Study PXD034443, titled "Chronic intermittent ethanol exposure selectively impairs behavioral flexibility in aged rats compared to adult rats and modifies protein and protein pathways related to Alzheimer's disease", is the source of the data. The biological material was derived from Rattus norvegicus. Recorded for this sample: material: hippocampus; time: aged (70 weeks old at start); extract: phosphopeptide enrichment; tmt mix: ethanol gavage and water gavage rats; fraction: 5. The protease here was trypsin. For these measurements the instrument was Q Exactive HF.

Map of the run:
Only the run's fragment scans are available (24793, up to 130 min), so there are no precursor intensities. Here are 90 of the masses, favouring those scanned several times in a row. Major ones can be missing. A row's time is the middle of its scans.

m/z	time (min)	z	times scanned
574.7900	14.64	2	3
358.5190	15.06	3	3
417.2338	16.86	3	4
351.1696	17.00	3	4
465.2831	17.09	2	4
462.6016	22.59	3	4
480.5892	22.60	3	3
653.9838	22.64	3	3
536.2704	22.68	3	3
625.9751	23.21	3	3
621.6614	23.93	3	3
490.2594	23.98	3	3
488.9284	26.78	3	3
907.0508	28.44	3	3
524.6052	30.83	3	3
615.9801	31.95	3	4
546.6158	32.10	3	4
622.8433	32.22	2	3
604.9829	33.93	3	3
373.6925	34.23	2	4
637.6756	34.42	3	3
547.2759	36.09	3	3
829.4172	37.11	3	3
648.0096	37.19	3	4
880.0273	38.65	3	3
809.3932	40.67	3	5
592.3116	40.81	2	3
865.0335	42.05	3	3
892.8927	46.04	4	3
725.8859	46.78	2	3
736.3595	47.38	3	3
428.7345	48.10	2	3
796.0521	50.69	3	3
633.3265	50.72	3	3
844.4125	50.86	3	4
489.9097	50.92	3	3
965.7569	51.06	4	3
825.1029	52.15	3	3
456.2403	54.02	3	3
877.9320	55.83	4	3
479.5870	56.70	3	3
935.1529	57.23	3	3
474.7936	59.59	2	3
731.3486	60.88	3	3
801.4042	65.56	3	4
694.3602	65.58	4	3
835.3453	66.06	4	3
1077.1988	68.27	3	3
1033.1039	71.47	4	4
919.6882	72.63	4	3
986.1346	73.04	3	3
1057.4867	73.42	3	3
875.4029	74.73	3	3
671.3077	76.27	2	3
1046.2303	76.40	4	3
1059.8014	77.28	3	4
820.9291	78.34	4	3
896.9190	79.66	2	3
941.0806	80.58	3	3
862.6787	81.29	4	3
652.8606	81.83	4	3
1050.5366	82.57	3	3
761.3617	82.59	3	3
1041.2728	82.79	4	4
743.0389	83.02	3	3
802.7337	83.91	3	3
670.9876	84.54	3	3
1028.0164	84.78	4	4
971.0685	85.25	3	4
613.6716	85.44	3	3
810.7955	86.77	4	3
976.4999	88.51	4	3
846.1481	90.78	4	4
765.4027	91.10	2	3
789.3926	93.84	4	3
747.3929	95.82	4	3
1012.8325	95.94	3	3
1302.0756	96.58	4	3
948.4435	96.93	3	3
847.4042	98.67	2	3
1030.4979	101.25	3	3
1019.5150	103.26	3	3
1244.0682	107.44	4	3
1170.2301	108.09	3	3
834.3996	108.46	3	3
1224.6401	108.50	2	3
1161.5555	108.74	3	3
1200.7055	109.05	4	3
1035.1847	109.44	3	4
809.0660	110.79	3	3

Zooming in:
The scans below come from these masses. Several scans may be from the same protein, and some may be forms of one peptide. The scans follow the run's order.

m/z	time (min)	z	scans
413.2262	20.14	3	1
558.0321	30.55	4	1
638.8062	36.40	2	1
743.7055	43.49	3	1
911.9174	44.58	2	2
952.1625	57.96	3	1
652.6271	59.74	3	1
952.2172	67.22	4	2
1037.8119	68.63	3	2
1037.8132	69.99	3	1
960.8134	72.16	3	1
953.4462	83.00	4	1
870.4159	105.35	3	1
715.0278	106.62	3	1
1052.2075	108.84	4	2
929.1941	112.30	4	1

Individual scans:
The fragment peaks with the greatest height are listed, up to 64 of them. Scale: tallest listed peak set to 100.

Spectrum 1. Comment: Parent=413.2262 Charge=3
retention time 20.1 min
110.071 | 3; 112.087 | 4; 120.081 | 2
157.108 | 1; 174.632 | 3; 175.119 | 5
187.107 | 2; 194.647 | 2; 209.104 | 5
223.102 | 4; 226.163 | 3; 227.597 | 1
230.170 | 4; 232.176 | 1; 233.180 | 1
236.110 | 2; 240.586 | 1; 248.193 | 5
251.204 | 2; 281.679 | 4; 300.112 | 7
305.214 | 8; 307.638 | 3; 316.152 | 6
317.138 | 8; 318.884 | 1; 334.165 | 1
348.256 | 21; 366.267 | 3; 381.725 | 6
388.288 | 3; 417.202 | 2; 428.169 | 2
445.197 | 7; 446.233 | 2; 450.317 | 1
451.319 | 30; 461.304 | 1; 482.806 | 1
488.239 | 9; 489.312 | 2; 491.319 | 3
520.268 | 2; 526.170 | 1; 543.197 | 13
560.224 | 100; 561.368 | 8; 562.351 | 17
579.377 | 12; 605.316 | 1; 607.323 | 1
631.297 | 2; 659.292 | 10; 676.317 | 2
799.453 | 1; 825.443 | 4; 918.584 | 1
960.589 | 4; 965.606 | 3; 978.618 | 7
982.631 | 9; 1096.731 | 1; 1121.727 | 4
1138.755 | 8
Best hit: C(+57.02)RQDVQK(+304.21)
Posterior probability: 95%
Peak assignments: 112.087 [Imm-R-NH3]; 223.102 [b3++]; 226.163 [y1++]; 281.679 [y2-NH3++]; 300.112 [b2-NH3]; 305.214 [intact tag]; 317.138 [b2]; 417.202 [a3]; 428.169 [b3-NH3]; 445.197 [b3]; 451.319 [y1]; 543.197 [b4-NH3]; 560.224 [b4]; 561.368 [y2-H2O]; 562.351 [y2-NH3]; 579.377 [y2]; 631.297 [a5]; 659.292 [b5]

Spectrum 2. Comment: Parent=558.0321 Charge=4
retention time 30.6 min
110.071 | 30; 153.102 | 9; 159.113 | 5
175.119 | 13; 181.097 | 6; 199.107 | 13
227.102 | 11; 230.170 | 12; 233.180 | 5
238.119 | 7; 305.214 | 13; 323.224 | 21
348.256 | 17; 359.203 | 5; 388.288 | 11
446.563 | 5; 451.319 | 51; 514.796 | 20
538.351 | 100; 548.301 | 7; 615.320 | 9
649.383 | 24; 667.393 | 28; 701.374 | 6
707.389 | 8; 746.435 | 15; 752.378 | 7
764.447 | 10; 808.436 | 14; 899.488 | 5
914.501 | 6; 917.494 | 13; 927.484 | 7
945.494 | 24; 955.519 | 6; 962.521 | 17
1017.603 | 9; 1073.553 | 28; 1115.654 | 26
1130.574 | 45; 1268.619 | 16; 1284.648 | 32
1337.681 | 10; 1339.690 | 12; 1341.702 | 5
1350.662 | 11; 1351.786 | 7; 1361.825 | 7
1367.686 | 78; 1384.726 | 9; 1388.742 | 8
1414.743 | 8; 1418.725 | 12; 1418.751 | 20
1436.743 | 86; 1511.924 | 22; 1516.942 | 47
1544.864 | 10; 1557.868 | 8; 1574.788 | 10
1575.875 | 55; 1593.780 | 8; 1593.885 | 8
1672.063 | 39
Best hit: (+304.21)-VSSETHQGPGT(+79.97)PESK(+304.21)
Posterior probability: 99%
Peak assignments: 110.071 [Imm-H]; 199.107 [internal-PE-CO]; 227.102 [internal-PE]; 305.214 [intact tag]; 451.319 [y1]; 538.351 [y2]; 649.383 [y3-H2O]; 667.393 [y3]; 707.389 [b4]; 746.435 [y4-H2O]; 764.447 [y4]; 808.436 [b5]; 917.494 [a6]; 927.484 [b6-H2O]; 945.494 [b6]; 1073.553 [b7]; 1130.574 [b8]; 1284.648 [b10]; 1367.686 [b11-H3PO4]; 1593.780 [b13-H3PO4]

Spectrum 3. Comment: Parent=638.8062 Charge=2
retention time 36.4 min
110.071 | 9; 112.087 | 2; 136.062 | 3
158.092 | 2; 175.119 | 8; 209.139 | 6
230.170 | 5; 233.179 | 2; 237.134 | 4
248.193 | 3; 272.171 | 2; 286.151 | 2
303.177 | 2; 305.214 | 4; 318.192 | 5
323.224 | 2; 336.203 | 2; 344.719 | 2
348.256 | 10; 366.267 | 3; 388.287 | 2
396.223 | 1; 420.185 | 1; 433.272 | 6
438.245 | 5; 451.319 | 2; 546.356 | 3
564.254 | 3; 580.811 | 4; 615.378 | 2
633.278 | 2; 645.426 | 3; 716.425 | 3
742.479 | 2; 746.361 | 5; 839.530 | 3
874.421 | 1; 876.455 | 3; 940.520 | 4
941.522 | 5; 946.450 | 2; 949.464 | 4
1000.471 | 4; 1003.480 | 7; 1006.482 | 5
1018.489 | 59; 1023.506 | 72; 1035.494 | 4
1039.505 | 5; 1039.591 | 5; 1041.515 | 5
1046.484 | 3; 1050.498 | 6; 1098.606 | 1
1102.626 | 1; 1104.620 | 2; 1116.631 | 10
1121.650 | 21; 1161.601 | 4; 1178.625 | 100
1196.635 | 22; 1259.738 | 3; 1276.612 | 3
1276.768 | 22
Best hit: (+304.21)-QLS(+79.97)TC(+57.02)QR
Posterior probability: 90%
Peak assignments: 112.087 [Imm-R-NH3]; 158.092 [y1-NH3]; 175.119 [y1]; 286.151 [y2-NH3]; 303.177 [y2]; 305.214 [intact tag]; 433.272 [b1]; 546.356 [b2]; 564.254 [y4]; 615.378 [b3-H3PO4]; 633.278 [y5-H3PO4]; 716.425 [b4-H3PO4]; 746.361 [y6-H3PO4]; 876.455 [b5-H3PO4]

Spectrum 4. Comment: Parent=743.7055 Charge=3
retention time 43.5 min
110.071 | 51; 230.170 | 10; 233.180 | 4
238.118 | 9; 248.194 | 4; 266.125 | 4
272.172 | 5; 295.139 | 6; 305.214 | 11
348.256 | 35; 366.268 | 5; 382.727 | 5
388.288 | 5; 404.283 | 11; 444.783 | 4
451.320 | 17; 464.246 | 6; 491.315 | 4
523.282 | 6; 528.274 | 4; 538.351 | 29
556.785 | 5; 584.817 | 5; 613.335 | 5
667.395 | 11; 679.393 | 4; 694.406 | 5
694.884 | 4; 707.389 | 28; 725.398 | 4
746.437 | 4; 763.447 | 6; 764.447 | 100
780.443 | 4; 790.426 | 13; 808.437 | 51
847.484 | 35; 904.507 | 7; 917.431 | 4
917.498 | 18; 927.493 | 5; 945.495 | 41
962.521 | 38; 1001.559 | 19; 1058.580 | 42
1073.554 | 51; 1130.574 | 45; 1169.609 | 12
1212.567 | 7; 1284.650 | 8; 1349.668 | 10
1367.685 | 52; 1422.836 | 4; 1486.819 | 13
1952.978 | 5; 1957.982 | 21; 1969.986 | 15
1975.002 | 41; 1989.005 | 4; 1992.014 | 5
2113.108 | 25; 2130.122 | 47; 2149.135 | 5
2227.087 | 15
Same neutral mass as scan 2, at another charge, but 13 min later. Shared peaks include scan 2's b6, b7, b8, b10, y1, y2, y3 and y4.
Best hit: (+304.21)-VSSETHQGPGT(+79.97)PESK(+304.21)
Posterior probability: 99%
Peak assignments: 110.071 [Imm-H]; 266.125 [internal-HQ]; 305.214 [intact tag]; 382.727 [y4++]; 404.283 [b1]; 451.320 [y1]; 464.246 [b6-H2O++]; 491.315 [b2]; 528.274 [b7-H2O++]; 538.351 [y2]; 556.785 [b8-H2O++]; 667.395 [y3]; 679.393 [a4]; 707.389 [b4]; 746.437 [y4-H2O]; 764.447 [y4]; 780.443 [a5]; 790.426 [b5-H2O]; 808.437 [b5]; 847.484 [y5-H3PO4]; 904.507 [y6-H3PO4]; 917.498 [a6]; 927.493 [b6-H2O]; 945.495 [b6]; 1001.559 [y7-H3PO4]; 1058.580 [y8-H3PO4]; 1073.554 [b7]; 1130.574 [b8]; 1284.650 [b10]; 1367.685 [b11-H3PO4]

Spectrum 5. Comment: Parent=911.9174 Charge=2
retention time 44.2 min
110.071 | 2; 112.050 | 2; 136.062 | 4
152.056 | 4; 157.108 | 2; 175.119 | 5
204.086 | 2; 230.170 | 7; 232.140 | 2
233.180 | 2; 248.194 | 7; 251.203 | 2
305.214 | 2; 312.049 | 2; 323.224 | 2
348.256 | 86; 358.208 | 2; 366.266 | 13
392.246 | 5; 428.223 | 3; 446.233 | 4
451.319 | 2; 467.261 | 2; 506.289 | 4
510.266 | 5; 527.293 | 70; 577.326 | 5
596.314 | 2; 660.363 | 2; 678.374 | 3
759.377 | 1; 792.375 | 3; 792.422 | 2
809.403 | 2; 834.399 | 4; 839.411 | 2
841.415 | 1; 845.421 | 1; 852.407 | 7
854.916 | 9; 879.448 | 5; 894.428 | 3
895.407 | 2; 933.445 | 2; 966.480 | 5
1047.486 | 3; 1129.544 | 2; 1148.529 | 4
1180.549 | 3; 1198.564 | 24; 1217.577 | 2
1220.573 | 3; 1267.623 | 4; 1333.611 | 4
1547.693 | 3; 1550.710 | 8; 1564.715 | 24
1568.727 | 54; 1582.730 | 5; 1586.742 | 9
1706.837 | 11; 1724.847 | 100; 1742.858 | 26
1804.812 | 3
Best hit: (+304.21)-SNATNSSYS(+79.97)PPTGR
Posterior probability: 99%
Peak assignments: 157.108 [y1-H2O]; 175.119 [y1]; 232.140 [y2]; 305.214 [intact tag]; 392.246 [b1]; 506.289 [b2]; 510.266 [y5-NH3]; 527.293 [y5]; 577.326 [b3]; 596.314 [y6-H3PO4]; 660.363 [b4-H2O]; 678.374 [b4]; 759.377 [y7-H3PO4]; 792.422 [b5]; 879.448 [b6]; 933.445 [y9-H3PO4]; 966.480 [b7]; 1047.486 [y10-H3PO4]; 1129.544 [b8]; 1148.529 [y11-H3PO4]; 1198.564 [b9-H3PO4]; 1333.611 [y13-H3PO4]

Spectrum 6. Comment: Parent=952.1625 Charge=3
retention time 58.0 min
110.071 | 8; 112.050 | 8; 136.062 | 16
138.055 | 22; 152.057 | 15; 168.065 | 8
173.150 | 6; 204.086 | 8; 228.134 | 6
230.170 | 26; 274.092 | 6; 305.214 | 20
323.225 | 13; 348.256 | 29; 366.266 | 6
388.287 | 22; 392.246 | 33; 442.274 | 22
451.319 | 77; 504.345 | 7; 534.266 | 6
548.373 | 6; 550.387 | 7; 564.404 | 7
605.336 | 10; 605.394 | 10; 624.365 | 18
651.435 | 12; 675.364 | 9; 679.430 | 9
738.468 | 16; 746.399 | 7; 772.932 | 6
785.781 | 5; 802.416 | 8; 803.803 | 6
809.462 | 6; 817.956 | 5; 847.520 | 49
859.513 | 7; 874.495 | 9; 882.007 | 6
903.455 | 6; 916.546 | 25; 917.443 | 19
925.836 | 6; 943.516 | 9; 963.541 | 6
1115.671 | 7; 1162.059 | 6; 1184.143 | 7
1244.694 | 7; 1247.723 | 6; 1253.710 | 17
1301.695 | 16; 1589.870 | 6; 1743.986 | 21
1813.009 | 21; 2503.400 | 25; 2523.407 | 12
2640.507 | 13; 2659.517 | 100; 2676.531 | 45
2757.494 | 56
Best hit: none found

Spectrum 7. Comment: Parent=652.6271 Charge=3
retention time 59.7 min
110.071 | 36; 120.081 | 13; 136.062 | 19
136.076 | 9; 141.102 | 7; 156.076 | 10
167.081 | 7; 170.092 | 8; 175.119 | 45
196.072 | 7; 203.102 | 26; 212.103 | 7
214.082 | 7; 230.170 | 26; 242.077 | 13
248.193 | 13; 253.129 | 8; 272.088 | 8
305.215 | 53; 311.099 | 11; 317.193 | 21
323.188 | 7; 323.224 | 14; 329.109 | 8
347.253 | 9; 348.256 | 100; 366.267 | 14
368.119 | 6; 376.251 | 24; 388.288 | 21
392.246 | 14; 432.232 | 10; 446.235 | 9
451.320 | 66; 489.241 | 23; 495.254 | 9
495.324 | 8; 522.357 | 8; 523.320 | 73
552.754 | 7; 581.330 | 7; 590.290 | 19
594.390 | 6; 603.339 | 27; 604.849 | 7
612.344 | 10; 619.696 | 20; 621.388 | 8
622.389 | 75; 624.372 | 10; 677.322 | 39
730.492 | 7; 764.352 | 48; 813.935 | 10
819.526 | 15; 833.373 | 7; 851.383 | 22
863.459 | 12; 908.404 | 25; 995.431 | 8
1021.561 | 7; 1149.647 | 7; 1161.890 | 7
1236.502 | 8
Best hit: (+304.21)-AFVGS(+79.97)DSGSSSTGDAAR
Posterior probability: 98%
Peak assignments: 120.081 [Imm-F]; 175.119 [y1]; 305.215 [intact tag]; 317.193 [y3]; 348.256 [a1]; 376.251 [b1]; 489.241 [y5]; 495.324 [a2]; 523.320 [b2]; 590.290 [y6]; 594.390 [a3]; 622.389 [b3]; 677.322 [y7]; 764.352 [y8]; 833.373 [y9-H2O]; 851.383 [y9]; 863.459 [b6-H3PO4]; 908.404 [y10]; 995.431 [y11]; 1236.502 [y14-H3PO4]

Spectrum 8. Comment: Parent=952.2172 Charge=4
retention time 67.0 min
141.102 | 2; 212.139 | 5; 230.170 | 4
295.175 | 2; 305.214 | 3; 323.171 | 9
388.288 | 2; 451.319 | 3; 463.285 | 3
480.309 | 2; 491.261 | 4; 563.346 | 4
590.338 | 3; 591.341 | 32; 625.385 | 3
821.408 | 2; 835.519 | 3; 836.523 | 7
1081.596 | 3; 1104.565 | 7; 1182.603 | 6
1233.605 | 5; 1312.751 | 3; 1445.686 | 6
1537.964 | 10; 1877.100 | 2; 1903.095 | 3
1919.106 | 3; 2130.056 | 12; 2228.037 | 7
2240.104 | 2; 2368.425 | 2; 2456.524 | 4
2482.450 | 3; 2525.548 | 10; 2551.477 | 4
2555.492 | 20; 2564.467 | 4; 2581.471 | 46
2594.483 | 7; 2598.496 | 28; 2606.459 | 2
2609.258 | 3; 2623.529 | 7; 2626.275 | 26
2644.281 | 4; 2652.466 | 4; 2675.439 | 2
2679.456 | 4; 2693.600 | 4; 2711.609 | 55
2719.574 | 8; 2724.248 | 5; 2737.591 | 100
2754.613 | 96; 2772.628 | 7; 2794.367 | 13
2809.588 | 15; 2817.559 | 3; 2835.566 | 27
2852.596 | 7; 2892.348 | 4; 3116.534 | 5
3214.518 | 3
Best hit: (+304.21)-TGQPPQPAPSGQQPPRPPAS(+79.97)PDEPSVAASSVGSSR
Posterior probability: 85%
Also possible: anything else (15%)
Peak assignments: 305.214 [intact tag]; 463.285 [b2]; 563.346 [a3]; 591.341 [b3]; 821.408 [y9]; 1081.596 [b8]; 1104.565 [y12]; 1233.605 [y13]; 1445.686 [y15]; 2130.056 [y22-H3PO4]; 2228.037 [y22]

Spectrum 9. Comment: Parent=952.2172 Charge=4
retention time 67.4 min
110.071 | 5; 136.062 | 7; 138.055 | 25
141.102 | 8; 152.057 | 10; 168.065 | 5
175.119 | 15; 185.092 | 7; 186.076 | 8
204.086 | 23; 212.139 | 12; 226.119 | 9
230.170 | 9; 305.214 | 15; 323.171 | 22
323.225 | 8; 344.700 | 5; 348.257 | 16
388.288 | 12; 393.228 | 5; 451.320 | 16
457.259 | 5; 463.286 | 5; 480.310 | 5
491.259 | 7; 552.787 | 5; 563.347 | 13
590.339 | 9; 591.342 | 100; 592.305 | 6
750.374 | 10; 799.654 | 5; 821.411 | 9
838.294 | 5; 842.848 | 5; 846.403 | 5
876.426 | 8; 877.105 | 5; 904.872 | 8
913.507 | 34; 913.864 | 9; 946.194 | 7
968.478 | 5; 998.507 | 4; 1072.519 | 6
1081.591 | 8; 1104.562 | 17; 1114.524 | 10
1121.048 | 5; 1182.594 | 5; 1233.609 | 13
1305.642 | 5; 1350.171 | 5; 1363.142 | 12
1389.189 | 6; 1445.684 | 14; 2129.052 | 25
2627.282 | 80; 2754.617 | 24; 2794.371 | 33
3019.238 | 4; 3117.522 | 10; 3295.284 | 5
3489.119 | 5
Same precursor as scan 8 and at about the same time. Shared peaks include scan 8's b2, b3, b8, y9, y12, y13 and y15.
Best hit: (+304.21)-TGQPPQPAPSGQQPPRPPAS(+79.97)PDEPSVAASSVGSSR
Posterior probability: 90%
Peak assignments: 175.119 [y1]; 185.092 [internal-PS]; 226.119 [internal-QP]; 305.214 [intact tag]; 323.171 [internal-QPP]; 463.286 [b2]; 491.259 [internal-PPQPA]; 552.787 [y12++]; 563.347 [a3]; 591.342 [b3]; 592.305 [y6]; 750.374 [y8]; 821.411 [y9]; 913.507 [b6]; 968.478 [y20-H3PO4++]; 1072.519 [y32+++]; 1081.591 [b8]; 1104.562 [y12]; 1114.524 [y22++]; 1233.609 [y13]; 1363.142 [y27++]; 1445.684 [y15]; 2627.282 [y27-H3PO4]; 3117.522 [y32-H3PO4]

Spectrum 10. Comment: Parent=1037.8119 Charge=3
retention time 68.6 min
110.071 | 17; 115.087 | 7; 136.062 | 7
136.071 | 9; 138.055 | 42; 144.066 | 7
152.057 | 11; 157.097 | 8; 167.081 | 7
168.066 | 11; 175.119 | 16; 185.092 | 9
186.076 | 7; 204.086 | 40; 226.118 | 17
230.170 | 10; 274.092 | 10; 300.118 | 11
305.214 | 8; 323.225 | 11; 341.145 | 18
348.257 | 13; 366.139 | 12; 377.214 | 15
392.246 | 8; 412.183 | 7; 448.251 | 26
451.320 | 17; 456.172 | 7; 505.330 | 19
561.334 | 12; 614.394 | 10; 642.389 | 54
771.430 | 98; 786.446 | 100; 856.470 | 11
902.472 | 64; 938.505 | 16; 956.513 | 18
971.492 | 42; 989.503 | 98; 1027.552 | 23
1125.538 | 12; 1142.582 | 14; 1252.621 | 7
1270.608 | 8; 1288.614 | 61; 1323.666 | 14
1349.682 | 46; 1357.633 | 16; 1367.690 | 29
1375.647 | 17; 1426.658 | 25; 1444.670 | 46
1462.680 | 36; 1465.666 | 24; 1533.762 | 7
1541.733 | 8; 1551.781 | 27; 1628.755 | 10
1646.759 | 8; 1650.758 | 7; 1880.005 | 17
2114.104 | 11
Best hit: (+304.21)-SLHEMSPSDSSPSPQDATS(+79.97)PQLATTR
Posterior probability: 95%
Peak assignments: 110.071 [Imm-H]; 157.097 [internal-SP-CO]; 167.081 [internal-SP-H2O]; 175.119 [y1]; 185.092 [internal-SP]; 226.118 [internal-PQ]; 300.118 [internal-PSD]; 305.214 [intact tag]; 341.145 [internal-PQD]; 377.214 [y3]; 392.246 [b1]; 412.183 [internal-PQDA]; 448.251 [y4]; 505.330 [b2]; 561.334 [y5]; 614.394 [a3]; 642.389 [b3]; 771.430 [b4]; 786.446 [y7]; 902.472 [b5]; 956.513 [y9-H3PO4]; 971.492 [b6-H2O]; 989.503 [b6]; 1027.552 [y10-H3PO4]; 1125.538 [y10]; 1142.582 [y11-H3PO4]; 1270.608 [b9-H2O]; 1288.614 [b9]; 1357.633 [b10-H2O]; 1367.690 [y13-H3PO4]; 1375.647 [b10]; 1444.670 [b11-H2O]; 1462.680 [b11]; 1465.666 [y13]; 1541.733 [b12-H2O]; 1551.781 [y15-H3PO4]; 1628.755 [b13-H2O]; 1646.759 [b13]

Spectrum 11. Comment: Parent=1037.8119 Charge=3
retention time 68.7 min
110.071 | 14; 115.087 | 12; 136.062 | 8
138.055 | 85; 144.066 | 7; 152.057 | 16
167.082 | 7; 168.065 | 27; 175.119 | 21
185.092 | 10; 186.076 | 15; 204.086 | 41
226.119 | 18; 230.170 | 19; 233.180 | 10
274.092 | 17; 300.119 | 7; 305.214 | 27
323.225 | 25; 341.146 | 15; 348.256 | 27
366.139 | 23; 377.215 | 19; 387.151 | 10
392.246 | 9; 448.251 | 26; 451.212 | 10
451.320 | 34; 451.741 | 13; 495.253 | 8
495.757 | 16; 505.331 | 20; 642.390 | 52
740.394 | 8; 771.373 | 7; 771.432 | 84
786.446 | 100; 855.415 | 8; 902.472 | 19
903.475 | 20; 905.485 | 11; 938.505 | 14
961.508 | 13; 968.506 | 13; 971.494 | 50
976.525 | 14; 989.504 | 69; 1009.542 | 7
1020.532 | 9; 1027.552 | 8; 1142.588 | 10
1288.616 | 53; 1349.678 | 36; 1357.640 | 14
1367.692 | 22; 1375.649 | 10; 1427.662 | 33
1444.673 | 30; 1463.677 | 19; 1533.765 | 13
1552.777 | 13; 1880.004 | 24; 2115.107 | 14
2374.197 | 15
Same precursor as scan 10 and at about the same time. Recurring here: scan 10's b5, b6, b9, b10, y1, y3, y4 and y7.
Best hit: (+304.21)-SLHEMSPSDSSPSPQDATS(+79.97)PQLATTR
Posterior probability: 85%
Also possible: (+304.21)-SLHEMSPSDSSPSPQDAT(+79.97)SPQLATTR (10%)
Peak assignments for the first candidate: 110.071 [Imm-H]; 167.082 [internal-SP-H2O]; 175.119 [y1]; 185.092 [internal-SP]; 226.119 [internal-PQ]; 300.119 [internal-PSD]; 305.214 [intact tag]; 341.146 [internal-PQD]; 377.215 [y3]; 387.151 [internal-SPSD]; 392.246 [b1]; 448.251 [y4]; 451.741 [b5++]; 495.253 [b6++]; 505.331 [b2]; 642.390 [b3]; 771.432 [b4]; 786.446 [y7]; 902.472 [b5]; 903.475 [b5 13C]; 961.508 [a6]; 971.494 [b6-H2O]; 989.504 [b6]; 1027.552 [y10-H3PO4]; 1142.588 [y11-H3PO4]; 1288.616 [b9]; 1357.640 [b10-H2O]; 1367.692 [y13-H3PO4]; 1375.649 [b10]; 1444.673 [b11-H2O]

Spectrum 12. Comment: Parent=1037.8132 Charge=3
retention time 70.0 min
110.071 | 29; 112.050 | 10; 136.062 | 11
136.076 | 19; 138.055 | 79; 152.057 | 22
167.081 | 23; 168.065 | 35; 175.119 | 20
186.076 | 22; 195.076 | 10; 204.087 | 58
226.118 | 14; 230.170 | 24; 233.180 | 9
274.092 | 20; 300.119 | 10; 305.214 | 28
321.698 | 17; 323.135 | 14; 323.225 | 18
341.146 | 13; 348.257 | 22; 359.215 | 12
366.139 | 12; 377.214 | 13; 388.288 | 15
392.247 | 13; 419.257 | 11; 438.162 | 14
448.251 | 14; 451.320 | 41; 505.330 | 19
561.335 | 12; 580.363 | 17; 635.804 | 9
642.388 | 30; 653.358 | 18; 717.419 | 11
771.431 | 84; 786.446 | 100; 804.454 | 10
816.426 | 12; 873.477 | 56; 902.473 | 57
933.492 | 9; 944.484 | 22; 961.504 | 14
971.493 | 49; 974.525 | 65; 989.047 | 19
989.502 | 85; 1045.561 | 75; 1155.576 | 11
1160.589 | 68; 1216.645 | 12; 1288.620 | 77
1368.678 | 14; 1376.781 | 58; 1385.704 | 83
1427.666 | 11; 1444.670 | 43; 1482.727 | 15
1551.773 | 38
Same precursor as scan 10. A modification may sit on another residue here, which would move the fragments between the two sites. Shared peaks include that scan's b5, b6, b9, y1, y3, y4, y5 and y7.
Best hit: (+304.21)-SLHEMSPSDSSPS(+79.97)PQDATSPQLATTR
Posterior probability: 80%
Also possible: (+304.21)-SLHEMSPSDSS(+79.97)PSPQDATSPQLATTR (10%)
Peak assignments for the first candidate: 110.071 [Imm-H]; 175.119 [y1]; 226.118 [internal-PQ]; 300.119 [internal-PSD]; 305.214 [intact tag]; 321.698 [b3++]; 341.146 [internal-PQD]; 377.214 [y3]; 392.247 [b1]; 448.251 [y4]; 505.330 [b2]; 561.335 [y5]; 635.804 [b9-H2O++]; 642.388 [b3]; 771.431 [b4]; 786.446 [y7]; 873.477 [y8]; 902.473 [b5]; 961.504 [a6]; 971.493 [b6-H2O]; 974.525 [y9]; 989.502 [b6]; 1045.561 [y10]; 1155.576 [b8-H2O]; 1160.589 [y11]; 1288.620 [b9]; 1368.678 [y13-NH3]; 1385.704 [y13]; 1444.670 [b11-H2O]; 1551.773 [y15-H3PO4]

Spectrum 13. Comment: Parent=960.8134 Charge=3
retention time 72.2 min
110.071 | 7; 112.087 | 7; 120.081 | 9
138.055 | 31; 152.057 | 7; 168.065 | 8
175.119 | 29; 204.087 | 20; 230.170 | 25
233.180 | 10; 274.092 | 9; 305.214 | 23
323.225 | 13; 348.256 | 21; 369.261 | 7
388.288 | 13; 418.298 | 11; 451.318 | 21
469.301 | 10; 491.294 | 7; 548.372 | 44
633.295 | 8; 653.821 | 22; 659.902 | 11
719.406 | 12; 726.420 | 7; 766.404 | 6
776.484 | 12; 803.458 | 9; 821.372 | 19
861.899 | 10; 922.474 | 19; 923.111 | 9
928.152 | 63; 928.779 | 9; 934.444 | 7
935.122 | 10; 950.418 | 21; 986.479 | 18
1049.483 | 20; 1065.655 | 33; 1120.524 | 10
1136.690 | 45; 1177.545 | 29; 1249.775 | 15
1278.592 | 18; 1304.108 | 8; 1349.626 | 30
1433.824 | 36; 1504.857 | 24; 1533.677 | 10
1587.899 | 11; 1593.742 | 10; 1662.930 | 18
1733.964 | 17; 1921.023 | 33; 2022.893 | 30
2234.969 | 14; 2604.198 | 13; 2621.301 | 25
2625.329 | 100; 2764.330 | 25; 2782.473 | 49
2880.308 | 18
Best hit: (+304.21)-K(+304.21)AEGAALS(+79.97)N(+0.98)ATGAVESTSQAGDR
Posterior probability: 90%
Peak assignments: 112.087 [Imm-R-NH3]; 175.119 [y1]; 305.214 [intact tag]; 369.261 [b1++]; 469.301 [b3++]; 633.295 [y6]; 659.902 [b8-H3PO4++]; 766.404 [b9++]; 803.458 [b11-H3PO4++]; 821.372 [y8]; 928.152 [parent-H3PO4+++]; 950.418 [y9]; 1049.483 [y10]; 1065.655 [b5]; 1120.524 [y11]; 1136.690 [b6]; 1177.545 [y12]; 1249.775 [b7]; 1278.592 [y13]; 1349.626 [y14]; 1433.824 [b9-H3PO4]; 1504.857 [b10-H3PO4]; 1533.677 [y16-H3PO4]; 1662.930 [b12-H3PO4]; 1733.964 [b13-H3PO4]

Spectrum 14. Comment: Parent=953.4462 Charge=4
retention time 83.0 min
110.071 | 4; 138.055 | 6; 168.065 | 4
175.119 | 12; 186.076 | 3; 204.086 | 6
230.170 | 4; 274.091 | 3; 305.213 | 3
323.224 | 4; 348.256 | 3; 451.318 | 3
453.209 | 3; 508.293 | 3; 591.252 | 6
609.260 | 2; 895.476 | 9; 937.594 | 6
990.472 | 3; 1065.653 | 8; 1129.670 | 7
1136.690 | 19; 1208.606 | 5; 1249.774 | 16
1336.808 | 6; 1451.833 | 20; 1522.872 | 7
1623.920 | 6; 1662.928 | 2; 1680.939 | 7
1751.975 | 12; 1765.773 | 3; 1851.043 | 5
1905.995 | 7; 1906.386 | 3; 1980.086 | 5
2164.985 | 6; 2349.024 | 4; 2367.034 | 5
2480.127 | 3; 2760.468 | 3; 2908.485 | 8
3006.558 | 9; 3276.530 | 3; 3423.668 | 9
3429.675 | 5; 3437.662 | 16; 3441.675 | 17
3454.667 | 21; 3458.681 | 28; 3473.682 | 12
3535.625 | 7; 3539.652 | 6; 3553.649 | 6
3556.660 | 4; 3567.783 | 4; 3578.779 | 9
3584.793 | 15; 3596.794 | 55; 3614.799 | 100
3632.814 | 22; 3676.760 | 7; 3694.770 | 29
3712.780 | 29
Best hit: (+304.21)-K(+304.21)AEGAALSNATGAVESTSQAGDRGS(+79.97)VSS(+79.97)YDR
Posterior probability: 10%
Also possible: (+304.21)-K(+304.21)AEGAALSNATGAVESTSQAGDRGS(+79.97)VS(+79.97)SYDR (10%); (+304.21)-K(+304.21)AEGAALSNATGAVESTS(+79.97)QAGDRGSVSS(+79.97)YDR (10%); (+304.21)-K(+304.21)AEGAALSNATGAVES(+79.97)TSQAGDRGSVSS(+79.97)YDR (10%); anything else (60%)
Peak assignments for the first candidate: 175.119 [y1]; 305.213 [intact tag]; 453.209 [y3]; 609.260 [y5-H3PO4]; 937.594 [b3]; 1065.653 [b5]; 1136.690 [b6]; 1249.774 [b7]; 1336.808 [b8]; 1662.928 [b12-NH3]; 3006.558 [b26-H3PO4]; 3423.668 [b29-H3PO4]

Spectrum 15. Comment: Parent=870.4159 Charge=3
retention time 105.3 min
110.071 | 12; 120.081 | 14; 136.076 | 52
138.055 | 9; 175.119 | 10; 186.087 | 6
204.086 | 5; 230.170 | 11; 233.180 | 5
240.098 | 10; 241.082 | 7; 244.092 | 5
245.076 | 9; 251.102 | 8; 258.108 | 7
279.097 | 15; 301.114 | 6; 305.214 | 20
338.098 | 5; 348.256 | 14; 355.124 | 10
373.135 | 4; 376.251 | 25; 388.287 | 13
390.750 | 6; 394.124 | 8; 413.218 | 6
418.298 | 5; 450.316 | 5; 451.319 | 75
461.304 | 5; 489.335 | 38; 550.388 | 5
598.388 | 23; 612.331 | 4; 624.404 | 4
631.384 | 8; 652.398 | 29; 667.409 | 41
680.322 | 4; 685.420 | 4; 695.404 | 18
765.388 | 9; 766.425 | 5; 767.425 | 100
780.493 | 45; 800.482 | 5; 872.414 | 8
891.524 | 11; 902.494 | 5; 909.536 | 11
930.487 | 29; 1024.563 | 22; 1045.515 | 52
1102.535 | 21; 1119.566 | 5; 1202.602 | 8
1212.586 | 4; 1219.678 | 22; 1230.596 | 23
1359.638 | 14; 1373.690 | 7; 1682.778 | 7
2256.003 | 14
Best hit: (+304.21)-ALYDYDGQEQDELS(+79.97)FK(+304.21)
Posterior probability: 99%
Peak assignments: 120.081 [Imm-F]; 136.076 [Imm-Y]; 186.087 [internal-GQ]; 240.098 [internal-QE-H2O]; 244.092 [internal-QD]; 245.076 [internal-DE]; 251.102 [internal-YD-CO]; 258.108 [internal-QE]; 279.097 [internal-YD]; 301.114 [internal-DGQ]; 305.214 [intact tag]; 348.256 [a1]; 355.124 [internal-EQD-H2O]; 373.135 [internal-EQD]; 376.251 [b1]; 390.750 [y4-H3PO4++]; 394.124 [internal-DYD]; 451.319 [y1]; 489.335 [b2]; 598.388 [y2]; 624.404 [a3]; 652.398 [b3]; 667.409 [y3-H3PO4]; 765.388 [y3]; 767.425 [b4]; 780.493 [y4-H3PO4]; 902.494 [a5]; 909.536 [y5-H3PO4]; 930.487 [b5]; 1024.563 [y6-H3PO4]; 1045.515 [b6]; 1102.535 [b7]; 1202.602 [a8]; 1212.586 [b8-H2O]; 1230.596 [b8]; 1359.638 [b9]

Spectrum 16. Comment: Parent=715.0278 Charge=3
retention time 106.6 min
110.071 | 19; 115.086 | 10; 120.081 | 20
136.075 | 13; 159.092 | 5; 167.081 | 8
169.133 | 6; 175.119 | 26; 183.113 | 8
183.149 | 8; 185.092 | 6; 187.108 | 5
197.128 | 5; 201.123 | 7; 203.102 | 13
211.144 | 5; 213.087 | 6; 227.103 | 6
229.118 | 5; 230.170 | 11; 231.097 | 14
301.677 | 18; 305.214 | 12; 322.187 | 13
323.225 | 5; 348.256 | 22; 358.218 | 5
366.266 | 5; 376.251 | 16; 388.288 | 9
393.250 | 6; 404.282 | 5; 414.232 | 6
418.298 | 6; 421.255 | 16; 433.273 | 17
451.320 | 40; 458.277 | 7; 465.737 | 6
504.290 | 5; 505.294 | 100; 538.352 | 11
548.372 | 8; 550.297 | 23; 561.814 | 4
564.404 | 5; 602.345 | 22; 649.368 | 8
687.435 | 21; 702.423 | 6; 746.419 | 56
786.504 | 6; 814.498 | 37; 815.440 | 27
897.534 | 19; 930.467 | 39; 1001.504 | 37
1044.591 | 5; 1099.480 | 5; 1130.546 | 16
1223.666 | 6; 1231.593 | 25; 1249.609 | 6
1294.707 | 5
Best hit: (+304.21)-AEPLVTEADS(+79.97)PVEVFR
Posterior probability: 99%
Peak assignments: 120.081 [Imm-F]; 169.133 [internal-PV-CO]; 175.119 [y1]; 183.113 [internal-VT-H2O]; 183.149 [internal-PL-CO]; 197.128 [internal-PV]; 201.123 [internal-VT]; 203.102 [internal-TE-CO]; 211.144 [internal-PL]; 213.087 [internal-TE-H2O]; 227.103 [internal-EP]; 229.118 [internal-VE]; 231.097 [internal-TE]; 305.214 [intact tag]; 322.187 [y2]; 348.256 [a1]; 376.251 [b1]; 421.255 [y3]; 465.737 [y8-H3PO4++]; 505.294 [b2]; 550.297 [y4]; 602.345 [b3]; 649.368 [y5]; 746.419 [y6]; 786.504 [a5]; 814.498 [b5]; 815.440 [y7-H3PO4]; 897.534 [b6-H2O]; 930.467 [y8-H3PO4]; 1001.504 [y9-H3PO4]; 1044.591 [b7]; 1099.480 [y9]; 1130.546 [y10-H3PO4]; 1231.593 [y11-H3PO4]

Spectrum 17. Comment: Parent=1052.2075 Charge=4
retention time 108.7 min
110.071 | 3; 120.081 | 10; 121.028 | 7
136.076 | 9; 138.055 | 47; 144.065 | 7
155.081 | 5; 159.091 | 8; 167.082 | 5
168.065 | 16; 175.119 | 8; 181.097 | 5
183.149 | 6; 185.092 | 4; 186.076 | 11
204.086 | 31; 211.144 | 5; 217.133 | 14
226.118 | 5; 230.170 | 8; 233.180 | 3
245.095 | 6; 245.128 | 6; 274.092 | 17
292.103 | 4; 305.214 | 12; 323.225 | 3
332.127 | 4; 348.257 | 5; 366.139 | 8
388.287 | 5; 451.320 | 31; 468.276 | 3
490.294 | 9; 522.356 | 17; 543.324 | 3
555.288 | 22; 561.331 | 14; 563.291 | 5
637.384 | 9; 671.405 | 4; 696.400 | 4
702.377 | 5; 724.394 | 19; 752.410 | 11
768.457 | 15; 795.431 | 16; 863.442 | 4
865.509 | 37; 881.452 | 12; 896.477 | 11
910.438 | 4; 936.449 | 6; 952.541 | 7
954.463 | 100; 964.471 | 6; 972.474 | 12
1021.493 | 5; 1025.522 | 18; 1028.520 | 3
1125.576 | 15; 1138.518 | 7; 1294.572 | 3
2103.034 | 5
Best hit: (+304.21)-GQAYATEWSDDES(+79.97)GNPFGGNEANGGANPFEDDAK(+304.21)
Posterior probability: 45%
Also possible: (+304.21)-GQAYATEWS(+79.97)DDESGNPFGGNEANGGANPFEDDAK(+304.21) (40%)
Peak assignments for the first candidate: 120.081 [Imm-F]; 136.076 [Imm-Y]; 159.091 [Imm-W]; 305.214 [intact tag]; 451.320 [y1]; 490.294 [b2]; 522.356 [y2]; 543.324 [b3-H2O]; 561.331 [b3]; 563.291 [y7++]; 637.384 [y3]; 696.400 [a4]; 724.394 [b4]; 752.410 [y4]; 795.431 [b5]; 863.442 [y5-H2O]; 881.452 [y5]; 896.477 [b6]; 1025.522 [b7]; 1028.520 [y6]; 1125.576 [y7]

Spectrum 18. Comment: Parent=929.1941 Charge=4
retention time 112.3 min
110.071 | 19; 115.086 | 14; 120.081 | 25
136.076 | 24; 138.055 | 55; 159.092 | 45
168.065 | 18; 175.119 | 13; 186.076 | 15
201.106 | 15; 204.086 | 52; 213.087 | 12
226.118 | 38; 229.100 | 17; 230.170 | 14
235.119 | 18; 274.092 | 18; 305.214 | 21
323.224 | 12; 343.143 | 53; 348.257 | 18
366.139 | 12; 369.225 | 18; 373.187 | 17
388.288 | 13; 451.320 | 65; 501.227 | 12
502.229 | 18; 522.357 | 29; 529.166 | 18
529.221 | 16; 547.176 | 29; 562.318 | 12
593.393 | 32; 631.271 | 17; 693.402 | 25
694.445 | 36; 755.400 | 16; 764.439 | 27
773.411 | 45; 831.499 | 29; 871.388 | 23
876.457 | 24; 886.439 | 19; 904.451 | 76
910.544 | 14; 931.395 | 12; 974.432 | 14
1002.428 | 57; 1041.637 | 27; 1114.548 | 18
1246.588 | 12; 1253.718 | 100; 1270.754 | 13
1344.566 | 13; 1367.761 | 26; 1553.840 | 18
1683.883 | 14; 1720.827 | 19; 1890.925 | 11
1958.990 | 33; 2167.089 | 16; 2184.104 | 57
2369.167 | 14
Best hit: (+304.21)-STS(+79.97)GPGMPMNWPQFEEWNPDLPHTAAK(+304.21)
Posterior probability: 50%
Also possible: (+304.21)-S(+79.97)TSGPGMPMNWPQFEEWNPDLPHTAAK(+304.21) (30%); (+304.21)-ST(+79.97)SGPGMPMNWPQFEEWNPDLPHTAAK(+304.21) (20%)
Peak assignments for the first candidate: 110.071 [Imm-H]; 120.081 [Imm-F]; 159.092 [Imm-W]; 201.106 [internal-MP-CO]; 213.087 [internal-PD]; 226.118 [internal-PQ]; 229.100 [internal-MP]; 235.119 [internal-PH]; 305.214 [intact tag]; 343.143 [internal-PMN]; 373.187 [internal-PQF]; 451.320 [y1]; 502.229 [internal-PQFE]; 522.357 [y2]; 529.221 [internal-PMNW]; 562.318 [b3-H3PO4]; 593.393 [y3]; 631.271 [internal-PQFEE]; 694.445 [y4]; 773.411 [b6-H3PO4]; 831.499 [y5]; 871.388 [b6]; 904.451 [b7-H3PO4]; 910.544 [y6-H2O]; 974.432 [a7]; 1002.428 [b7]; 1041.637 [y7]; 1246.588 [b10-H3PO4]; 1253.718 [y9]; 1344.566 [b10]; 1367.761 [y10]; 1553.840 [y11]; 1958.990 [y14]; 2167.089 [y16-NH3]; 2184.104 [y16]

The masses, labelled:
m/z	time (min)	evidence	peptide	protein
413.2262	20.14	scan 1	C(+57.02)RQDVQK(+304.21)	Pacsin1
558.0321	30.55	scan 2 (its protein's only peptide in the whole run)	(+304.21)-VSSETHQGPGT(+79.97)PESK(+304.21)	Numa1 (rests on one peptide)
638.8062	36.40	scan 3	(+304.21)-QLS(+79.97)TC(+57.02)QR	Tiam1
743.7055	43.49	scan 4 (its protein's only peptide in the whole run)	(+304.21)-VSSETHQGPGT(+79.97)PESK(+304.21)	Numa1 (rests on one peptide)
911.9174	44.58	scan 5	(+304.21)-SNATNSSYS(+79.97)PPTGR	Tiam1
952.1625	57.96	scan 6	no label	-
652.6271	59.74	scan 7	(+304.21)-AFVGS(+79.97)DSGSSSTGDAAR	Tiam1
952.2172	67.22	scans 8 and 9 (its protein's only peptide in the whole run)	(+304.21)-TGQPPQPAPSGQQPPRPPAS(+79.97)PDEPSVAASSVGSSR	Mtcl2 (rests on one peptide)
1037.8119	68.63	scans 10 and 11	(+304.21)-SLHEMSPSDSSPSPQDATS(+79.97)PQLATTR	Tiam1
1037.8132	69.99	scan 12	(+304.21)-SLHEMSPSDSSPS(+79.97)PQDATSPQLATTR (site uncertain)	Tiam1
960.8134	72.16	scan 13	(+304.21)-K(+304.21)AEGAALS(+79.97)N(+0.98)ATGAVESTSQAGDR	Pacsin1
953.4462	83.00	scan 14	(+304.21)-K(+304.21)AEGAALSNATGAVESTSQAGDRGS(+79.97)VSS(+79.97)YDR (only a guess)	Pacsin1, if the peptide is right
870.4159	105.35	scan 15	(+304.21)-ALYDYDGQEQDELS(+79.97)FK(+304.21)	Pacsin1
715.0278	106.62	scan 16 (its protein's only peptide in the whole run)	(+304.21)-AEPLVTEADS(+79.97)PVEVFR	Nrsn2 (rests on one peptide)
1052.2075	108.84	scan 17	(+304.21)-GQAYATEWSDDES(+79.97)GNPFGGNEANGGANPFEDDAK(+304.21) (site uncertain)	Pacsin1
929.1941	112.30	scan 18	(+304.21)-STS(+79.97)GPGMPMNWPQFEEWNPDLPHTAAK(+304.21) (site uncertain)	Pacsin1

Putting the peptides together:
- Scans 1, 13, 15, 17 and 18: 5 peptides of Protein kinase C and casein kinase substrate in neurons protein 1 (Pacsin1, Q9Z0W5). These scans cover residues 195-201, 286-312, 319-341, 350-383 and 389-404 of its 441 residues. Scan 14 may belong here too.
- Scans 3, 5, 7, 10, 11 and 12: 4 peptides of TIAM Rac1 associated GEF 1 (Tiam1, A0ABK0LCY7). These scans cover residues 241-247, 368-398 and 1026-1051 of its 1609 residues.